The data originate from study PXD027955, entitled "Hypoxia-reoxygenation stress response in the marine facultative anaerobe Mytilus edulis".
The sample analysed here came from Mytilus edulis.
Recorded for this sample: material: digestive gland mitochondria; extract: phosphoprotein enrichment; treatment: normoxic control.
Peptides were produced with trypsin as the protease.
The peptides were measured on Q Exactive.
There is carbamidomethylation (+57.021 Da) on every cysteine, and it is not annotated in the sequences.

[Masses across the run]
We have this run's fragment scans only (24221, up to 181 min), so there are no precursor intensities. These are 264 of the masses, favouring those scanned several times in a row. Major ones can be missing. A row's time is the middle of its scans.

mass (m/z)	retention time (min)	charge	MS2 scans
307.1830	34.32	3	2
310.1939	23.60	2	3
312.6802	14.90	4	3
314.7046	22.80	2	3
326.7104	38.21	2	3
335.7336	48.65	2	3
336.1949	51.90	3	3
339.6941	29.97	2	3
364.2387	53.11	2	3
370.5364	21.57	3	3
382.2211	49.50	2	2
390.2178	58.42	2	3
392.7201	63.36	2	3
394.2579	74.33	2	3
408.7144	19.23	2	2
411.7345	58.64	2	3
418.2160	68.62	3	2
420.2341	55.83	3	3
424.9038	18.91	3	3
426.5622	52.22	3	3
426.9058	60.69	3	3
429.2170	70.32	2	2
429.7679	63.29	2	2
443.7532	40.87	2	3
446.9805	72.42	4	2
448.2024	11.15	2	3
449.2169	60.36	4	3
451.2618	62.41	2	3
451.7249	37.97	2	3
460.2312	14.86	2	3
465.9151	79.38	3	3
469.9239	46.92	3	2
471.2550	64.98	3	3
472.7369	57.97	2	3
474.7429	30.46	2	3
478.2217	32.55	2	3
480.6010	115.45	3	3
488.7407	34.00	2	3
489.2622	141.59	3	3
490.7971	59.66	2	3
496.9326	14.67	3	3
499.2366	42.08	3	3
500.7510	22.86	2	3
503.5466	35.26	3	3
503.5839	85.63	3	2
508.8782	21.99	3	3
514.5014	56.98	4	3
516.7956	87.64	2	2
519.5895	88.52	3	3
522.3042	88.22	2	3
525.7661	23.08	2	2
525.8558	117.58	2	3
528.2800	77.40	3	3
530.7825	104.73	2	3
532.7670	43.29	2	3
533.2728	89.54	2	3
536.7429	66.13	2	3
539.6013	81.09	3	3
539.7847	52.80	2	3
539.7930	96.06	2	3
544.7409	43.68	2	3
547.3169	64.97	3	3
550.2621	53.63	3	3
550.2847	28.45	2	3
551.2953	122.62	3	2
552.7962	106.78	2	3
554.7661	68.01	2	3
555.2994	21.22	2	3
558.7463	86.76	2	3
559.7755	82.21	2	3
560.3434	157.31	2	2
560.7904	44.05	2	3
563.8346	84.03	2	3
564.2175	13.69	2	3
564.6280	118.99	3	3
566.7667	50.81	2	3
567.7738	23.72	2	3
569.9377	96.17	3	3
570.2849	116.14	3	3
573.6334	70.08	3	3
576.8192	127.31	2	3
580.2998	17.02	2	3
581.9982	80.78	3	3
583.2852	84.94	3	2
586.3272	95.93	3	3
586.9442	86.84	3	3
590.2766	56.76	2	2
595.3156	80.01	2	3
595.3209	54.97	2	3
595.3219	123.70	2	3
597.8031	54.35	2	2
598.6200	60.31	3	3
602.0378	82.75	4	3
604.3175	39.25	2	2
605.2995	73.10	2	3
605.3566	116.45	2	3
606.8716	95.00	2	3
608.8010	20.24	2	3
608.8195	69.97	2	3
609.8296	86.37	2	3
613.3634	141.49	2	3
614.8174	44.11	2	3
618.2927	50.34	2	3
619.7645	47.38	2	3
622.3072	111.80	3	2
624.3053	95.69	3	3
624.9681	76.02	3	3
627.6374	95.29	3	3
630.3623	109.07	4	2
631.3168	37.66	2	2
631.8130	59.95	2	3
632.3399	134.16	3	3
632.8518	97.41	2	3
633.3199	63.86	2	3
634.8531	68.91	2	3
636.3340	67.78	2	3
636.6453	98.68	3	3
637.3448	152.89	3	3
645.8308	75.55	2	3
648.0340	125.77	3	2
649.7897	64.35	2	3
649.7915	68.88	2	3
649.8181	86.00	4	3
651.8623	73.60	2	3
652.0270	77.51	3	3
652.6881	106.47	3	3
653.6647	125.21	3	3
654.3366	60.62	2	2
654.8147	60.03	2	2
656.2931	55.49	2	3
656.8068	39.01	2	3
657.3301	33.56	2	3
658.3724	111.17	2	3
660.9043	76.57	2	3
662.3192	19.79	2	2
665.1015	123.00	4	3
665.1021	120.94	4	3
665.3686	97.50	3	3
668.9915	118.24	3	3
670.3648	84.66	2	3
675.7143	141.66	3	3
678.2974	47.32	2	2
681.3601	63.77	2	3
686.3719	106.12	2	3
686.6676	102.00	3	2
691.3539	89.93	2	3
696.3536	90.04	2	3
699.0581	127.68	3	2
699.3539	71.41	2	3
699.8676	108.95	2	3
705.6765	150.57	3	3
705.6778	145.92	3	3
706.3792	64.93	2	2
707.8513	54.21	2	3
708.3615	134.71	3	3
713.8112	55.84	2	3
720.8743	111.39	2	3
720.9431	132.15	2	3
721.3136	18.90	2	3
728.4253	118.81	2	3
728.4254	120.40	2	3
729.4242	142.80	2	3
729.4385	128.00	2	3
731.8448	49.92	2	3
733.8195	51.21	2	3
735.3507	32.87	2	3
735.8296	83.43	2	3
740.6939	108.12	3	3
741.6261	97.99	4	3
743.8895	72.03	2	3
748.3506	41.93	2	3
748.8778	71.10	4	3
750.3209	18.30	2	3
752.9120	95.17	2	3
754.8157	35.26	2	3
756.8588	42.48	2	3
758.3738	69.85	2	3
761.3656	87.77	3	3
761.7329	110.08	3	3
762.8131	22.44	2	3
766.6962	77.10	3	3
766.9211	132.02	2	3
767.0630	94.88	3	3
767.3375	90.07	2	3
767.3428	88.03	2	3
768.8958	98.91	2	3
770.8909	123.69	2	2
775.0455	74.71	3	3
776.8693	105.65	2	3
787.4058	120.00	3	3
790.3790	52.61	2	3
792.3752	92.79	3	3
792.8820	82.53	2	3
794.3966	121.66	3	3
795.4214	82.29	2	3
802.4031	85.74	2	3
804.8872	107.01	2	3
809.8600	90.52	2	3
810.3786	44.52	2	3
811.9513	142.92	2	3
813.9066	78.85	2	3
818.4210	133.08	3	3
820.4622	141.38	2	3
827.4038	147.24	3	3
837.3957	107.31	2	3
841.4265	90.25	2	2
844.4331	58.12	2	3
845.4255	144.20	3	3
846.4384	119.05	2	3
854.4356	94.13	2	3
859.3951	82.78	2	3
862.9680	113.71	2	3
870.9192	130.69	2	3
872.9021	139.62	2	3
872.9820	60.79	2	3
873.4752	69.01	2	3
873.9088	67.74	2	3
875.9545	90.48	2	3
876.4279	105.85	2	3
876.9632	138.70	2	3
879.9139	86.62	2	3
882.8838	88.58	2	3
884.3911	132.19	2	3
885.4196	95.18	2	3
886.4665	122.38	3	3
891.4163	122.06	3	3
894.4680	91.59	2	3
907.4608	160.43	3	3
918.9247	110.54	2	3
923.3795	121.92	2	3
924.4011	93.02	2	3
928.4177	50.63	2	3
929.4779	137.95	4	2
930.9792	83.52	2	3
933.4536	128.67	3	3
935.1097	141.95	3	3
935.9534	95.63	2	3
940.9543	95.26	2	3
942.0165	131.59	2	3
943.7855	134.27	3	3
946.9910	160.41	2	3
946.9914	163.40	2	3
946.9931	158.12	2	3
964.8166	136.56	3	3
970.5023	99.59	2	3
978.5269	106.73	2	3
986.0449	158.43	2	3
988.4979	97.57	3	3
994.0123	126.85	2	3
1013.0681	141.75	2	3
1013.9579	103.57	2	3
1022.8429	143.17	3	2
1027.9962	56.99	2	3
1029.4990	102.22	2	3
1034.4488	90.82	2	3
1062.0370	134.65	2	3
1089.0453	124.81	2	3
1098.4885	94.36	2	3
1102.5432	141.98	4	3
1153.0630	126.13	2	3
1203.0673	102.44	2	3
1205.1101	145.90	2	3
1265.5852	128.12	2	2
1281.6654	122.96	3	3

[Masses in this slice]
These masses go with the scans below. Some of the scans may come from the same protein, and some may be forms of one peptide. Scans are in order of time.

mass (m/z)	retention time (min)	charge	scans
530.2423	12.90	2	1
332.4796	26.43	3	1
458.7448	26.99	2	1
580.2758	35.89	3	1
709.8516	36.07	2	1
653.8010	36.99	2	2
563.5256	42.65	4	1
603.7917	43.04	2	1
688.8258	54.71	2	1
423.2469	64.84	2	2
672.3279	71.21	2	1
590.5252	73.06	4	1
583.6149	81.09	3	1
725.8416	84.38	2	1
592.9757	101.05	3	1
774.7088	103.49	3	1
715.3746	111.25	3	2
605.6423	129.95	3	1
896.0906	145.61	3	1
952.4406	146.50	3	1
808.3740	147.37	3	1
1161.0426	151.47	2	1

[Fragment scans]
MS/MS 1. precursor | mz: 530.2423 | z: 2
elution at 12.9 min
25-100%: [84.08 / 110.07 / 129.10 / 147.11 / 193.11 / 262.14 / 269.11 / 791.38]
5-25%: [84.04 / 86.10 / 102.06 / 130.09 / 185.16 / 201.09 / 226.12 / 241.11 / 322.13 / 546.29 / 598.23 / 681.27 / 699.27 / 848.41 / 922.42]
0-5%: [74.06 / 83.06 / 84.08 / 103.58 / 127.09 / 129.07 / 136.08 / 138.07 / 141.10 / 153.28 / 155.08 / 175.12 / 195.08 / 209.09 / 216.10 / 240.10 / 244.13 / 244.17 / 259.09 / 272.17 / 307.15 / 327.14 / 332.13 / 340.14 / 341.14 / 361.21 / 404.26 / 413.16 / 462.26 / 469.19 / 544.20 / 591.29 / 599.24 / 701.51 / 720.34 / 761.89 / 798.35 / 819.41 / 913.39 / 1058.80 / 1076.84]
Peptide call: HMAEETVDK, probability 0.99
Peak annotations: [(74.06, "Imm-T"), (84.04, "Imm-E-H2O"), (84.08, "Imm-K-NH3"), (102.06, "Imm-E"), (110.07, "Imm-H"), (129.10, "y1-H2O"), (130.09, "y1-NH3"), (147.11, "y1"), (201.09, "int AE"), (241.11, "a2"), (244.13, "y2-H2O"), (259.09, "int EE"), (262.14, "y2"), (269.11, "b2"), (322.13, "b3-H2O"), (332.13, "int MAE"), (340.14, "b3"), (341.14, "b6-H2O^2+"), (361.21, "y3"), (462.26, "y4"), (469.19, "b4"), (591.29, "y5"), (598.23, "b5"), (681.27, "b6-H2O"), (699.27, "b6"), (720.34, "y6"), (791.38, "y7"), (798.35, "b7"), (922.42, "y8")]

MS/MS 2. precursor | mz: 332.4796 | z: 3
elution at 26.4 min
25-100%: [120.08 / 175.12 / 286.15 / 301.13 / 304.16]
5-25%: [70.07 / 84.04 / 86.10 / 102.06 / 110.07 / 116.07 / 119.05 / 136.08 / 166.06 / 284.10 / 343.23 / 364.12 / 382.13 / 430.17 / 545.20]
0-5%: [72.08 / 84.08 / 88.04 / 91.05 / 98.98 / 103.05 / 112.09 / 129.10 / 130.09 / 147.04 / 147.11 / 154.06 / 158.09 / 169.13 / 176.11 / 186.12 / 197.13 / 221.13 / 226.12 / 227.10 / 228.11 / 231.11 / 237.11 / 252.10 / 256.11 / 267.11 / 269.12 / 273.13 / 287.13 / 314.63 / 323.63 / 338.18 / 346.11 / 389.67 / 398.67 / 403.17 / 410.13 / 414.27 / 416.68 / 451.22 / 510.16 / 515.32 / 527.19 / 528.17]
Peptide call: YHEDFER, probability 0.99
Peak annotations: [(84.04, "Imm-E-H2O"), (88.04, "Imm-D"), (102.06, "Imm-E"), (110.07, "Imm-H"), (112.09, "Imm-R-NH3"), (120.08, "Imm-F"), (136.08, "Imm-Y"), (158.09, "y1-NH3"), (175.12, "y1"), (226.12, "y3^2+"), (267.11, "int HE"), (273.13, "a2"), (286.15, "y2-H2O"), (287.13, "y2-NH3"), (301.13, "b2"), (304.16, "y2"), (364.12, "int HED-H2O"), (382.13, "int HED"), (416.68, "y6^2+"), (430.17, "b3"), (527.19, "b4-H2O"), (545.20, "b4")]

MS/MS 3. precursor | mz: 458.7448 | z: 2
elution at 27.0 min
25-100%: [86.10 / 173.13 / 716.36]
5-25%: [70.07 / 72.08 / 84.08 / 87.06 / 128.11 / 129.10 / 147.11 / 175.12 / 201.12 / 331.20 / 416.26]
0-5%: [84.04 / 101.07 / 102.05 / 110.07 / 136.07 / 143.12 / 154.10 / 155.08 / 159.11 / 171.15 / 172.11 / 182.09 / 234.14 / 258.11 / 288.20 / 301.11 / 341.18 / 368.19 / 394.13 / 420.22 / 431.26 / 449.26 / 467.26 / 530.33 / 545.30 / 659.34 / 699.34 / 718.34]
Peptide call: SIGNEQIR, probability 0.99
Peak annotations: [(84.04, "Imm-E-H2O"), (86.10, "Imm-L/I"), (87.06, "Imm-N"), (101.07, "Imm-Q"), (102.05, "Imm-E"), (173.13, "a2"), (175.12, "y1"), (201.12, "b2"), (258.11, "int EQ"), (288.20, "y2"), (301.11, "int GNE"), (416.26, "y3"), (545.30, "y4"), (659.34, "y5"), (699.34, "y6-NH3"), (716.36, "y6")]

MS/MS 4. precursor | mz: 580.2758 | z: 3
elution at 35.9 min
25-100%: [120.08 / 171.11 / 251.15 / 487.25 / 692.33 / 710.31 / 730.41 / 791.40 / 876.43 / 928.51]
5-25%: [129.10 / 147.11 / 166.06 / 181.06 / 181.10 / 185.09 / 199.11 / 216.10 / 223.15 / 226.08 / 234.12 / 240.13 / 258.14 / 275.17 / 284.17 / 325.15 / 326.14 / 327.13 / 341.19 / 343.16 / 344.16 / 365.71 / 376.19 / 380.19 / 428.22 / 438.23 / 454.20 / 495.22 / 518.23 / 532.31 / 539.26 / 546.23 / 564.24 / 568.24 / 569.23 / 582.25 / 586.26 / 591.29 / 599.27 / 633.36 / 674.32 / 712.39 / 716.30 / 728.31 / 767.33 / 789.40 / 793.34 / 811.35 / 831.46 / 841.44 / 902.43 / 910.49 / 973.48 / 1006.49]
Peptide call: QNTQNFSQVTYSGHK, probability 0.99
Peak annotations: [(120.08, "Imm-F"), (129.10, "y1-H2O"), (147.11, "y1"), (226.08, "b2-NH3"), (284.17, "y2"), (326.14, "b3-H2O"), (327.13, "b3-NH3"), (341.19, "y3"), (344.16, "b3"), (428.22, "y4"), (454.20, "b4-H2O"), (568.24, "b5-H2O"), (569.23, "b5-NH3"), (586.26, "b5"), (591.29, "y5"), (674.32, "y6-H2O"), (692.33, "y6"), (716.30, "b6-NH3"), (791.40, "y7"), (902.43, "y8-NH3"), (1006.49, "y9")]
Another precursor seems to contribute: LHEDSQTPTPTGSLQK (3+, m/z 580.29): b2 251.15, y2 275.17, b3 380.19, b4 495.22, y5 532.31, b5 582.25, y6 633.36, b6 710.31, y7 730.41, b7 811.35, y8 831.46, y9 928.51

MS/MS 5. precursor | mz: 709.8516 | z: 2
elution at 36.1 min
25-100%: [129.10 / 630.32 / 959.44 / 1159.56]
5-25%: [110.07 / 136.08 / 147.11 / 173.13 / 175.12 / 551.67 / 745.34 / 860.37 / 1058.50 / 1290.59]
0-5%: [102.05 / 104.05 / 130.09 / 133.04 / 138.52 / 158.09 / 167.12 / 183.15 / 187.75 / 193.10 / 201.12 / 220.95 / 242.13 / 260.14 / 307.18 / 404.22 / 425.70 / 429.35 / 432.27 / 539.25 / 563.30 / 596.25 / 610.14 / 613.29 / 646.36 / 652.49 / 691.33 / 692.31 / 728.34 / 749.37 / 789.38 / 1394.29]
Peptide call: KMTVVDDPETQR, probability 0.99
Peak annotations: [(102.05, "Imm-E"), (104.05, "Imm-M"), (158.09, "y1-NH3"), (173.13, "int TV-CO"), (175.12, "y1"), (201.12, "int TV"), (242.13, "b2-H2O"), (260.14, "b2"), (404.22, "y3"), (613.29, "y5-NH3"), (630.32, "y5"), (745.34, "y6"), (789.38, "b7"), (860.37, "y7"), (959.44, "y8"), (1058.50, "y9"), (1159.56, "y10"), (1290.59, "y11")]

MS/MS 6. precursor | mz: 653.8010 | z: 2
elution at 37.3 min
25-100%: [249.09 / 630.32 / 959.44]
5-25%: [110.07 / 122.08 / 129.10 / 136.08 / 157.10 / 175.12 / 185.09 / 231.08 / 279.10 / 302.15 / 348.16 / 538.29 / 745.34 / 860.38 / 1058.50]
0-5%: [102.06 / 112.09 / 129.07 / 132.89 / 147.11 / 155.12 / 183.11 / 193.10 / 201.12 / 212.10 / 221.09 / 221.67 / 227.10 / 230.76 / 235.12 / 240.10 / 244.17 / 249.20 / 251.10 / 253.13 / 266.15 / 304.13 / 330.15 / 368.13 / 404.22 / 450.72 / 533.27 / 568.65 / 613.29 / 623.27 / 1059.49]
Relative to scan 5, the neutral mass is about 112.10 Da lighter. Recurring here: scan 5's y1, y3, y5, y6, y7, y8 and y9.
Peptide call: M(+15.99)TVVDDPETQR, probability 0.99
Peak annotations: [(102.06, "Imm-E"), (112.09, "Imm-R-NH3"), (175.12, "y1"), (183.11, "int TV-H2O"), (185.09, "b2-CH4SO"), (201.12, "int TV"), (221.09, "a2"), (227.10, "int PE"), (231.08, "b2-H2O"), (249.09, "b2"), (330.15, "b3-H2O"), (348.16, "b3"), (404.22, "y3"), (533.27, "y4"), (613.29, "y5-NH3"), (630.32, "y5"), (745.34, "y6"), (860.38, "y7"), (959.44, "y8"), (1058.50, "y9")]

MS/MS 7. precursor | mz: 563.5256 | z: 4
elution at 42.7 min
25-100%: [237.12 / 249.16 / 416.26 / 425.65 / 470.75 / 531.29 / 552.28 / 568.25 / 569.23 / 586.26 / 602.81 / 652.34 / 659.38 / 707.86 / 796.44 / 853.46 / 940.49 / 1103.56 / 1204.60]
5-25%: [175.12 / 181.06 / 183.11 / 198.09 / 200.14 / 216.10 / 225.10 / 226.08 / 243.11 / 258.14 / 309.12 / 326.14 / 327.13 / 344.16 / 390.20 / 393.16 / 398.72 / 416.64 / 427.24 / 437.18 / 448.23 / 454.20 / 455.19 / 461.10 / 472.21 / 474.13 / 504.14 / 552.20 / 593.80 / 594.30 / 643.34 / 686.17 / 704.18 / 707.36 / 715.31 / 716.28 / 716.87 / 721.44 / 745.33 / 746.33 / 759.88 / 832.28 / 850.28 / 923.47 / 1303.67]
Compared with scan 4, the neutral mass is about 512.27 Da heavier. Recurring here: that scan's b3 and b5. Moved by the same mass: that scan's y1 to 659.38 (y5 here), y2 to 796.44 (y6 here), y3 to 853.46 (y7 here), y4 to 940.49 (y8 here), y5 to 1103.56 (y9 here).
Peptide call: QNTQNFSQVTYSGHKDQLR, probability 0.99
Peak annotations: [(175.12, "y1"), (198.09, "int NT-H2O"), (216.10, "int NT"), (225.10, "b2-H2O"), (226.08, "b2-NH3"), (243.11, "b2"), (326.14, "b3-H2O"), (327.13, "b3-NH3"), (344.16, "b3"), (398.72, "y6^2+"), (416.26, "y3"), (427.24, "y7^2+"), (454.20, "b4-H2O"), (455.19, "b4-NH3"), (470.75, "y8^2+"), (531.29, "y4"), (552.28, "y9^2+"), (568.25, "b5-H2O"), (569.23, "b5-NH3"), (586.26, "b5"), (593.80, "y10-H2O^2+"), (594.30, "y10-NH3^2+"), (602.81, "y10^2+"), (643.34, "y11-H2O^2+"), (652.34, "y11^2+"), (659.38, "y5"), (707.36, "y12-H2O^2+"), (707.86, "y12-NH3^2+"), (715.31, "b6-H2O"), (759.88, "y13^2+"), (796.44, "y6"), (853.46, "y7"), (923.47, "y8-NH3"), (940.49, "y8"), (1103.56, "y9"), (1204.60, "y10"), (1303.67, "y11")]

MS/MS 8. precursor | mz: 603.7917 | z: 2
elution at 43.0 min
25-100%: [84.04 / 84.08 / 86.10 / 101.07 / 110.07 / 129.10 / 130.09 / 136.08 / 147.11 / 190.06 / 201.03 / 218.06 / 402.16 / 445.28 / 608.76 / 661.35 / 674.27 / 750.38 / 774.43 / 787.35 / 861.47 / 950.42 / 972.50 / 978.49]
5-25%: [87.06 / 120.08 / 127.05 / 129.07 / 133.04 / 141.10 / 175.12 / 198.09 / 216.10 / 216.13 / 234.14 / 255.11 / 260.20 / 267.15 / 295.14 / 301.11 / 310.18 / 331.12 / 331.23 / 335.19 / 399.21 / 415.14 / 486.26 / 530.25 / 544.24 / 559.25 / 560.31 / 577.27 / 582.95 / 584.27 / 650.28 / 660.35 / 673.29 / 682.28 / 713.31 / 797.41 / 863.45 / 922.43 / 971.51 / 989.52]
Peptide call: GCQSITDNALK, probability 0.99
Peak annotations: [(84.04, "Imm-Q-NH3"), (84.08, "Imm-K-NH3"), (86.10, "Imm-L/I"), (87.06, "Imm-N"), (101.07, "Imm-Q"), (129.10, "y1-H2O"), (130.09, "y1-NH3"), (133.04, "Imm-C(cam)"), (147.11, "y1"), (190.06, "a2"), (218.06, "b2"), (260.20, "y2"), (301.11, "int DNA"), (331.12, "int TDN"), (331.23, "y3"), (402.16, "int TDNA"), (415.14, "b4-H2O"), (445.28, "y4"), (486.26, "y9-H2O^2+"), (560.31, "y5"), (661.35, "y6"), (774.43, "y7"), (861.47, "y8"), (971.51, "y9-H2O"), (972.50, "y9-NH3"), (989.52, "y9")]

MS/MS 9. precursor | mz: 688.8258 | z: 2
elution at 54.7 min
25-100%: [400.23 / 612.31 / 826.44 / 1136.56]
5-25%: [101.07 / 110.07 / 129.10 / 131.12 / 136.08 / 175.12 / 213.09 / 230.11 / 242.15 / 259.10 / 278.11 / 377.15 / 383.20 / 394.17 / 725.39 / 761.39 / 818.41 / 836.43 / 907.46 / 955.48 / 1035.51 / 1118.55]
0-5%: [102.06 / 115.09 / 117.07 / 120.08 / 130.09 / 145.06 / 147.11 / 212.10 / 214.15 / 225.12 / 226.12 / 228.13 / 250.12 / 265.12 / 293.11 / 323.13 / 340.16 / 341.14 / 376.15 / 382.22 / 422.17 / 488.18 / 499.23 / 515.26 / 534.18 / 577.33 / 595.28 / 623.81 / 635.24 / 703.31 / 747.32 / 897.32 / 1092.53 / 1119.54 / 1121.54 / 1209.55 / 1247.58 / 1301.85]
Peptide call: SGNYETIPDPQR, probability 0.99
Peak annotations: [(101.07, "Imm-Q"), (102.06, "Imm-E"), (117.07, "a2"), (136.08, "Imm-Y"), (145.06, "b2"), (175.12, "y1"), (213.09, "int PD"), (226.12, "int PQ"), (250.12, "int NY-CO"), (259.10, "b3"), (265.12, "int YE-CO"), (278.11, "int NY"), (293.11, "int YE"), (341.14, "int DPQ"), (382.22, "y3-H2O"), (383.20, "y3-NH3"), (394.17, "a4"), (400.23, "y3"), (422.17, "b4"), (515.26, "y4"), (534.18, "b5-NH3"), (595.28, "y5-NH3"), (612.31, "y5"), (725.39, "y6"), (747.32, "b7-H2O"), (826.44, "y7"), (955.48, "y8"), (1118.55, "y9")]

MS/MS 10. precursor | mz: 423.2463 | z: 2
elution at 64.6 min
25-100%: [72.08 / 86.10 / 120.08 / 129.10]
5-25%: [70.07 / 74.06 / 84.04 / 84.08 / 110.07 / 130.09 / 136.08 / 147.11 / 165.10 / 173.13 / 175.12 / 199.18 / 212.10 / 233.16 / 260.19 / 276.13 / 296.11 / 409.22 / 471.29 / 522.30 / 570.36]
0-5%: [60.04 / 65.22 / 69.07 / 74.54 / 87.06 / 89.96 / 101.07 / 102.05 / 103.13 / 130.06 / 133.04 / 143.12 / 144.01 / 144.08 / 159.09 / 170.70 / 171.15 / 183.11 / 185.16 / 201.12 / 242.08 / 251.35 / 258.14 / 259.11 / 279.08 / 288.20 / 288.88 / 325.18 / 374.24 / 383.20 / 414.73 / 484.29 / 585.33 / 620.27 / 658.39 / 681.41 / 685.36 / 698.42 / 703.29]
Peptide call: FQVPNIK, probability 0.99
Peak annotations: [(70.07, "Imm-P"), (72.08, "Imm-V"), (84.04, "Imm-Q-NH3"), (84.08, "Imm-K-NH3"), (86.10, "Imm-L/I"), (87.06, "Imm-N"), (101.07, "Imm-Q"), (120.08, "Imm-F"), (129.10, "y1-H2O"), (130.09, "y1-NH3"), (147.11, "y1"), (212.10, "int PN"), (259.11, "b2-NH3"), (260.19, "y2"), (276.13, "b2"), (325.18, "int QVP"), (374.24, "y3"), (414.73, "prec-NH3^2+"), (471.29, "y4"), (570.36, "y5"), (698.42, "y6")]

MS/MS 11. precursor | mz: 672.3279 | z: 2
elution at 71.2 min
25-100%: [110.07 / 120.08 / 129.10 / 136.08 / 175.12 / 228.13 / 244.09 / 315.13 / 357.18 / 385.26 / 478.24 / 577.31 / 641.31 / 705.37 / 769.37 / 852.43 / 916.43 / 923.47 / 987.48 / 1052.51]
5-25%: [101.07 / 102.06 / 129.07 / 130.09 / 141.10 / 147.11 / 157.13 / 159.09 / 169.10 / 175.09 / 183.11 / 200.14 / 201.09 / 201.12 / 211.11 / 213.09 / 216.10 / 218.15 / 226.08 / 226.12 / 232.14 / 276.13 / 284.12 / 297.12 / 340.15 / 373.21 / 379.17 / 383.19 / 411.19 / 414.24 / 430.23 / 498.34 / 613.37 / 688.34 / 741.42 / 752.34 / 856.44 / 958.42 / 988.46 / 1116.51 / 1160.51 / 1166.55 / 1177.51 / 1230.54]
Peptide call: INEAFQYVM(+15.99)GR, probability 0.99
Peak annotations: [(101.07, "Imm-Q"), (102.06, "Imm-E"), (120.08, "Imm-F"), (136.08, "Imm-Y"), (175.12, "y1"), (200.14, "a2"), (211.11, "b2-NH3"), (228.13, "b2"), (232.14, "y2"), (297.12, "int NEA-H2O"), (315.13, "int NEA"), (340.15, "b3-NH3"), (357.18, "b3"), (379.17, "y3"), (411.19, "b4-NH3"), (414.24, "y4-CH4SO"), (478.24, "y4"), (577.31, "y5-CH4SO"), (641.31, "y5"), (705.37, "y6-CH4SO"), (752.34, "y6-NH3"), (769.37, "y6"), (852.43, "y7-CH4SO"), (916.43, "y7"), (923.47, "y8-CH4SO"), (987.48, "y8"), (1052.51, "y9-CH4SO"), (1116.51, "y9"), (1230.54, "y10")]

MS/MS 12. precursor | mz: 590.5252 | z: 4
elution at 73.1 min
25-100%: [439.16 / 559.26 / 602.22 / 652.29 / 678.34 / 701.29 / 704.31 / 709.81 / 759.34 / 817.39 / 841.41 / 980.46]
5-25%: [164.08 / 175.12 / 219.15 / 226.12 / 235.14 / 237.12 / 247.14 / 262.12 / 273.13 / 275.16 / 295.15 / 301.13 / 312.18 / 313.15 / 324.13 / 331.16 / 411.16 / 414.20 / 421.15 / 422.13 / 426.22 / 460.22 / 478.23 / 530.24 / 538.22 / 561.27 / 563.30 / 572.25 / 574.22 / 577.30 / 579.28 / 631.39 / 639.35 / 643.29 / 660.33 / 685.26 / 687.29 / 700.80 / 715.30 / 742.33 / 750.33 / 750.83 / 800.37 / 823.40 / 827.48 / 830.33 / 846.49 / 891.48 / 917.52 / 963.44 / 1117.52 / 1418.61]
Peptide call: none found

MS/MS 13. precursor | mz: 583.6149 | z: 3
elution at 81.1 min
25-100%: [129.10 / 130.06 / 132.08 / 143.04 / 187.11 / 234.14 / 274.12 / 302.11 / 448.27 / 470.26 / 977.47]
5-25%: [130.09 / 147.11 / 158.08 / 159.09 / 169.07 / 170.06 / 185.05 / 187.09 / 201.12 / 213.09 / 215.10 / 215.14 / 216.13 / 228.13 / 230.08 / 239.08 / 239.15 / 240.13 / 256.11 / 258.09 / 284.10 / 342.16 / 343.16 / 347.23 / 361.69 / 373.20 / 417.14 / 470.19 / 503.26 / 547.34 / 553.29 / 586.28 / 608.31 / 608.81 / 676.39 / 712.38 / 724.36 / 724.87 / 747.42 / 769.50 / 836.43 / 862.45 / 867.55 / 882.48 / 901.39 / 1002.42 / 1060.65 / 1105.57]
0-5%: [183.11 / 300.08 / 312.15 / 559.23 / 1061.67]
Peptide call: DWDVQKDDAEVTLSK, probability 0.99
Peak annotations: [(129.10, "y1-H2O"), (130.09, "y1-NH3"), (147.11, "y1"), (159.09, "Imm-W"), (183.11, "int VT-H2O"), (187.11, "int DV-CO"), (201.12, "int VT"), (215.10, "int DV"), (215.14, "int TL"), (216.13, "y2-H2O"), (228.13, "int VQ"), (234.14, "y2"), (274.12, "a2"), (284.10, "b2-H2O"), (302.11, "b2"), (343.16, "int DVQ"), (347.23, "y3"), (417.14, "b3"), (448.27, "y4"), (547.34, "y5"), (553.29, "y10^2+"), (608.31, "y11-H2O^2+"), (608.81, "y11-NH3^2+"), (676.39, "y6"), (724.36, "y13^2+"), (724.87, "y13^2+ iso1"), (747.42, "y7"), (862.45, "y8"), (977.47, "y9"), (1002.42, "b8"), (1105.57, "y10")]

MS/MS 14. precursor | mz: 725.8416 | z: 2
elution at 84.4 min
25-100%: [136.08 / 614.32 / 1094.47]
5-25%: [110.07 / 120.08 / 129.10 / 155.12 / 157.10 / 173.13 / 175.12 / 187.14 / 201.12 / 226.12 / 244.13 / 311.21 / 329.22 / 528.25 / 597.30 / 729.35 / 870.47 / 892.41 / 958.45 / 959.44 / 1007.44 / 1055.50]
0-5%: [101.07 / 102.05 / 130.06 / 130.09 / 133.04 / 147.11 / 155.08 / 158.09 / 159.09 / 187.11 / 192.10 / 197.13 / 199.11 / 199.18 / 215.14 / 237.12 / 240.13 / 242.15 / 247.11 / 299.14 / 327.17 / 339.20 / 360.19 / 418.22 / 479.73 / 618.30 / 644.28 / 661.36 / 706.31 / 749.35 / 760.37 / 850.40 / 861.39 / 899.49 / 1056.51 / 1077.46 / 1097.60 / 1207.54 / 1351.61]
Peptide call: VGSISDYDPINDR, probability 0.99
Peak annotations: [(129.10, "a2"), (136.08, "Imm-Y"), (157.10, "b2"), (158.09, "y1-NH3"), (173.13, "int SI-CO"), (175.12, "y1"), (201.12, "int SI"), (226.12, "b3-H2O"), (244.13, "b3"), (339.20, "b4-H2O"), (597.30, "y5-NH3"), (614.32, "y5"), (729.35, "y6"), (892.41, "y7"), (1007.44, "y8"), (1077.46, "y9-NH3"), (1094.47, "y9"), (1207.54, "y10"), (1351.61, "y12")]

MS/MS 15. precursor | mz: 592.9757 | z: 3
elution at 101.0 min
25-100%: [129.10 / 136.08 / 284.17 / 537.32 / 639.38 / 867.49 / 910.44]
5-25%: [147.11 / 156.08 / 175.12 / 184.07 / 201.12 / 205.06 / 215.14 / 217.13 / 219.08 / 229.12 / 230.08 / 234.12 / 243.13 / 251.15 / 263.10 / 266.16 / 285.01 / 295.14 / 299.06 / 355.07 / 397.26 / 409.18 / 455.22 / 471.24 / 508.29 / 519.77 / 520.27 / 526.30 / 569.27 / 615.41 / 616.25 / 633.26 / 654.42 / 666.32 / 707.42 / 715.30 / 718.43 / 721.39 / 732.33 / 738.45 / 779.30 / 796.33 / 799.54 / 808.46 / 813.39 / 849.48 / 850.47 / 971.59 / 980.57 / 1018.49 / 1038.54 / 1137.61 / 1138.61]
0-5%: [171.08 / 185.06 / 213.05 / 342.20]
Peptide call: M(+15.99)GGSVANYIEVLELHK with an M+1 precursor, probability 0.99
Peak annotations: [(129.10, "y1-H2O"), (136.08, "Imm-Y"), (147.11, "y1"), (205.06, "b2"), (266.16, "y2-H2O"), (284.17, "y2"), (342.20, "int IEV"), (397.26, "y3"), (455.22, "b6-CH4SO"), (471.24, "int EVLE"), (508.29, "y4-H2O"), (526.30, "y4"), (569.27, "b7-CH4SO"), (616.25, "b7-NH3"), (633.26, "b7"), (639.38, "y5"), (732.33, "b8-CH4SO"), (738.45, "y6"), (779.30, "b8-NH3"), (796.33, "b8"), (849.48, "y7-H2O"), (867.49, "y7"), (980.57, "y8")]

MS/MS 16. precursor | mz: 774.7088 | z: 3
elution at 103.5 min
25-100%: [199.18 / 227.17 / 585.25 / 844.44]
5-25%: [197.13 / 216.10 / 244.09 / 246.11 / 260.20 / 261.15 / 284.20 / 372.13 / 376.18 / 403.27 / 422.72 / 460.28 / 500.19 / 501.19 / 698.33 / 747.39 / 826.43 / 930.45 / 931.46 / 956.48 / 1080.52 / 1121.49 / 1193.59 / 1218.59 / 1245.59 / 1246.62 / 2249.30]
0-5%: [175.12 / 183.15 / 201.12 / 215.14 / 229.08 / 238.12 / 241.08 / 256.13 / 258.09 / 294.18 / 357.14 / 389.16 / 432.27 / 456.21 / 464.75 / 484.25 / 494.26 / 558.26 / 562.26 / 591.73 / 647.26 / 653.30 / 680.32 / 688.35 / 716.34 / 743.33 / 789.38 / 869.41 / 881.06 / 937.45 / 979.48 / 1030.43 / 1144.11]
Peptide call: ILGFPCNQFGSQEPGTEAEIK, probability 0.90
Peak annotations: [(199.18, "a2"), (216.10, "int SQ"), (227.17, "b2"), (238.12, "int PGT-H2O"), (256.13, "int PGT"), (258.09, "int PC"), (260.20, "y2"), (284.20, "b3"), (372.13, "int PCN"), (422.72, "y8^2+"), (460.28, "y4"), (500.19, "int PCNQ"), (585.25, "int PGTEAE"), (647.26, "int PCNQF"), (688.35, "b6"), (747.39, "y7"), (826.43, "y8-H2O"), (844.44, "y8"), (930.45, "b8"), (1245.59, "y12")]

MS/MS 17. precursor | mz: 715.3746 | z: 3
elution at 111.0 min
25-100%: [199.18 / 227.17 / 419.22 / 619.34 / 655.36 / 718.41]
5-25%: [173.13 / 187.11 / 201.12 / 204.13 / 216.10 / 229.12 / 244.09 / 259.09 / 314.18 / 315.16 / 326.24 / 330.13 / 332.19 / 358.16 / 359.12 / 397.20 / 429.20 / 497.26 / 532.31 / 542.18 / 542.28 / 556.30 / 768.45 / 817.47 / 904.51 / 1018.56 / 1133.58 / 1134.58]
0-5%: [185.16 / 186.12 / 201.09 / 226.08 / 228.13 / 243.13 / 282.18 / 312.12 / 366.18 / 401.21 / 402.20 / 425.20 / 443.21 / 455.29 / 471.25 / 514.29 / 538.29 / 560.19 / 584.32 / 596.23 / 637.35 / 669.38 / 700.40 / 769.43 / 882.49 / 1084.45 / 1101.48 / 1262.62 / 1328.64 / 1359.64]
Peptide call: none found

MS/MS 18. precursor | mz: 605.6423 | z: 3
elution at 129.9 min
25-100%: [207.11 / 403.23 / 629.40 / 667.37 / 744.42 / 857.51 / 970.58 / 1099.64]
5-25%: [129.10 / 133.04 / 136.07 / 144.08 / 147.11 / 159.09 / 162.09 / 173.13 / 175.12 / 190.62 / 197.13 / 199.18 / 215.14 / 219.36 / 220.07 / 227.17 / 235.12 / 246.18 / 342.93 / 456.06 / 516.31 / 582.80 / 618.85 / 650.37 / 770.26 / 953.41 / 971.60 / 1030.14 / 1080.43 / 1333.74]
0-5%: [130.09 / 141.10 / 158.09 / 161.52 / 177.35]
Peptide call: SFCSPHELLDLLVER, probability 0.99
Peak annotations: [(133.04, "Imm-C(cam)"), (158.09, "y1-NH3"), (175.12, "y1"), (199.18, "int LL-CO"), (207.11, "a2"), (227.17, "int LL"), (235.12, "int PH"), (403.23, "y3"), (516.31, "y4"), (618.85, "y10^2+"), (629.40, "y5"), (667.37, "y11^2+"), (744.42, "y6"), (857.51, "y7"), (970.58, "y8"), (1099.64, "y9"), (1333.74, "y11")]

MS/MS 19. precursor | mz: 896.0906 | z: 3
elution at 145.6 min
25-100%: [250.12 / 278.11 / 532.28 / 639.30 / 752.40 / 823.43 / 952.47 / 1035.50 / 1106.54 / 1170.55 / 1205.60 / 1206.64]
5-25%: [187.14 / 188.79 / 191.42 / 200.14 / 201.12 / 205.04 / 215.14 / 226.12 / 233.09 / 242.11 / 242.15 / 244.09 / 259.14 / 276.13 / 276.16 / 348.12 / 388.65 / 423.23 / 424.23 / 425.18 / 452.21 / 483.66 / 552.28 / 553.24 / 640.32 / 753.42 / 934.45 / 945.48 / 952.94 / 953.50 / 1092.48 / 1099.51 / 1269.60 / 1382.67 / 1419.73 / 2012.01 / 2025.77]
Peptide call: not identified

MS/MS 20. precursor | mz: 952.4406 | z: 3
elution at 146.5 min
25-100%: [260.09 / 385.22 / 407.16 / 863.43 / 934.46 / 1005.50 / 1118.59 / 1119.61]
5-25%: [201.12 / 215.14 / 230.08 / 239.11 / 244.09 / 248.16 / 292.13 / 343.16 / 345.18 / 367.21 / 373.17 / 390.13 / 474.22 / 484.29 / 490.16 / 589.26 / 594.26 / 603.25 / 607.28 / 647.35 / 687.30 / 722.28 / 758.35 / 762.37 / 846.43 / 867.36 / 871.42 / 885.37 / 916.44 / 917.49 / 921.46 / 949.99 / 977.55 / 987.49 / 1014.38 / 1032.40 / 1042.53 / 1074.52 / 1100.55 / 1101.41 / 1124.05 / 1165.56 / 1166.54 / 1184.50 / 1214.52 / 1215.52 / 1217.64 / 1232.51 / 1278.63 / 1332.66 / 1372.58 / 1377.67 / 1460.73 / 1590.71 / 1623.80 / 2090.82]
Peptide call: SGDITM(+15.99)TYM(+15.99)SIYQDVLAATDYVHTK, probability 0.99
Peak annotations: [(201.12, "int SI"), (215.14, "int IT"), (239.11, "int HT"), (244.09, "int QD"), (248.16, "y2"), (260.09, "b3"), (292.13, "int YQ"), (343.16, "int QDV"), (345.18, "a4"), (367.21, "y3-H2O"), (373.17, "b4"), (385.22, "y3"), (407.16, "int YQD"), (474.22, "b5"), (484.29, "y4"), (603.25, "b6-H2O"), (647.35, "y5"), (762.37, "y6"), (863.43, "y7"), (867.36, "b8-H2O"), (885.37, "b8"), (916.44, "y8-H2O"), (934.46, "y8"), (987.49, "y9-H2O"), (1005.50, "y9"), (1014.38, "b9-H2O"), (1032.40, "b9"), (1101.41, "b10-H2O"), (1118.59, "y10"), (1214.52, "b11-H2O"), (1215.52, "b11-H2O iso1"), (1217.64, "y11"), (1232.51, "b11"), (1332.66, "y12"), (1460.73, "y13"), (1623.80, "y14")]

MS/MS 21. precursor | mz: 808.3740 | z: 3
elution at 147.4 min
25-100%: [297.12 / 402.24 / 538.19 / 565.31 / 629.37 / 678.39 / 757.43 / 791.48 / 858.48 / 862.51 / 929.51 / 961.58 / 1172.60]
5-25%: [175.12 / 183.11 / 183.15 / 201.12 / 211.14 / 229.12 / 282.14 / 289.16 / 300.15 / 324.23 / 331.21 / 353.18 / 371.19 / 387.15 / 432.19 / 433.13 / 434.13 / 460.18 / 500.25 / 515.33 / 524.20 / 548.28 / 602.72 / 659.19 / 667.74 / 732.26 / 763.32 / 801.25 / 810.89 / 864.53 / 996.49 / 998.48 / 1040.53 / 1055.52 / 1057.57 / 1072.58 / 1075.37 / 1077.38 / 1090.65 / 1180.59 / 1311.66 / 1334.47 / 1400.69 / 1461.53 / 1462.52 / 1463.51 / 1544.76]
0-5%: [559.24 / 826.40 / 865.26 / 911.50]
Peptide call: no confident match

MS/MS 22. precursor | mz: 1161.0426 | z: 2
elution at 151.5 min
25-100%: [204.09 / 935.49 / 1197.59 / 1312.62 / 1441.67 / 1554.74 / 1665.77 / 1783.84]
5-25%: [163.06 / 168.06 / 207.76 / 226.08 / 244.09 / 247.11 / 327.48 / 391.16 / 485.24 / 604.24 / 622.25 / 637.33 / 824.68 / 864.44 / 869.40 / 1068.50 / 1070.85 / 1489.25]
Peptide call: QDFFTQLEDFDANIGEIYR, probability 0.99
Peak annotations: [(226.08, "b2-H2O"), (244.09, "b2"), (391.16, "b3"), (622.25, "b5-NH3"), (637.33, "y5"), (864.44, "y7"), (935.49, "y8"), (1197.59, "y10"), (1312.62, "y11"), (1441.67, "y12"), (1554.74, "y13"), (1665.77, "y14-NH3"), (1783.84, "y15")]

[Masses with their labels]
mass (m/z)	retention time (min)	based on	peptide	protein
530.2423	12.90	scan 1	HMAEETVDK	Glycerol-3-phosphate dehydrogenase (A0A8S3SQH3)
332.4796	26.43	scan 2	YHEDFER	LIM and SH3 domain protein Lasp,LIM zinc-binding domain-containing Nebulette,LIM and SH3 domain protein 1 (A0A8S3SQT2)
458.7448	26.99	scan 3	SIGNEQIR	Uncharacterized protein (A0A8S3QWV2)
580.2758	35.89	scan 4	QNTQNFSQVTYSGHK	LIM and SH3 domain protein Lasp,LIM zinc-binding domain-containing Nebulette,LIM and SH3 domain protein 1 (A0A8S3SQT2)
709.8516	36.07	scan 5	KMTVVDDPETQR	LIM and SH3 domain protein Lasp,LIM zinc-binding domain-containing Nebulette,LIM and SH3 domain protein 1 (A0A8S3SQT2)
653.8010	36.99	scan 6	M(+15.99)TVVDDPETQR	LIM and SH3 domain protein Lasp,LIM zinc-binding domain-containing Nebulette,LIM and SH3 domain protein 1 (A0A8S3SQT2)
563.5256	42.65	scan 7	QNTQNFSQVTYSGHKDQLR	LIM and SH3 domain protein Lasp,LIM zinc-binding domain-containing Nebulette,LIM and SH3 domain protein 1 (A0A8S3SQT2)
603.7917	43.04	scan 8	GCQSITDNALK	FBXL2_20 (A0A8S3R368)
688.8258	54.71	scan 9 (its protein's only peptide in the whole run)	SGNYETIPDPQR	Alternative oxidase (A0A8S3SQV8) (rests on one peptide)
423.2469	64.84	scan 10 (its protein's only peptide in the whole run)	FQVPNIK	PRA1 family protein (A0A8S3S7D5) (rests on one peptide)
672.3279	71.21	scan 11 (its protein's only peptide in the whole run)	INEAFQYVM(+15.99)GR	Quinone oxidoreductase-like protein 2,Quinone oxidoreductase-like protein 2 homolog (A0A8S3QGF2) (rests on one peptide)
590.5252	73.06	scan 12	unlabelled	-
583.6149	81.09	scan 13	DWDVQKDDAEVTLSK	Uncharacterized protein (A0A8S3QWV2)
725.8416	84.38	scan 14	VGSISDYDPINDR	LIM and SH3 domain protein Lasp,LIM zinc-binding domain-containing Nebulette,LIM and SH3 domain protein 1 (A0A8S3SQT2)
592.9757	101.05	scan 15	M(+15.99)GGSVANYIEVLELHK with an M+1 precursor	Glycerol-3-phosphate dehydrogenase (A0A8S3SQH3)
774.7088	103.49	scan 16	ILGFPCNQFGSQEPGTEAEIK	Glutathione peroxidase (A0A8S3QHL2)
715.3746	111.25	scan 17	unlabelled	-
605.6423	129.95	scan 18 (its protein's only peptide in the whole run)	SFCSPHELLDLLVER	SOS (A0A8S3QXW4) (rests on one peptide)
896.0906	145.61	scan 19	unlabelled	-
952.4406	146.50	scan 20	SGDITM(+15.99)TYM(+15.99)SIYQDVLAATDYVHTK	E3.1.3.5 (A0A8S3T186)
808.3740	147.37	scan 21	unlabelled	-
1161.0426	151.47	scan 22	QDFFTQLEDFDANIGEIYR	E3.1.3.5 (A0A8S3T186)

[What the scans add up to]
- Scans 1 and 15: 2 peptides of Glycerol-3-phosphate dehydrogenase (MEDL_36895, A0A8S3SQH3). These scans cover residues 292-307 and 516-524 of its 595 residues.
- Scans 2, 4, 5, 6, 7 and 14: 6 peptides of LIM and SH3 domain protein Lasp,LIM zinc-binding domain-containing Nebulette,LIM and SH3 domain protein 1 (MEDL_34503, A0A8S3SQT2). These scans cover residues 86-92, 97-108, 111-129 and 257-269 of its 354 residues.
- Scans 3 and 13: 2 peptides of Uncharacterized protein (MEDL_16221, A0A8S3QWV2). These scans cover residues 114-136 of its 182 residues.
- Scans 20 and 22: 2 peptides of E3.1.3.5 (MEDL_37563, A0A8S3T186). These scans cover residues 164-188 and 358-376 of its 513 residues.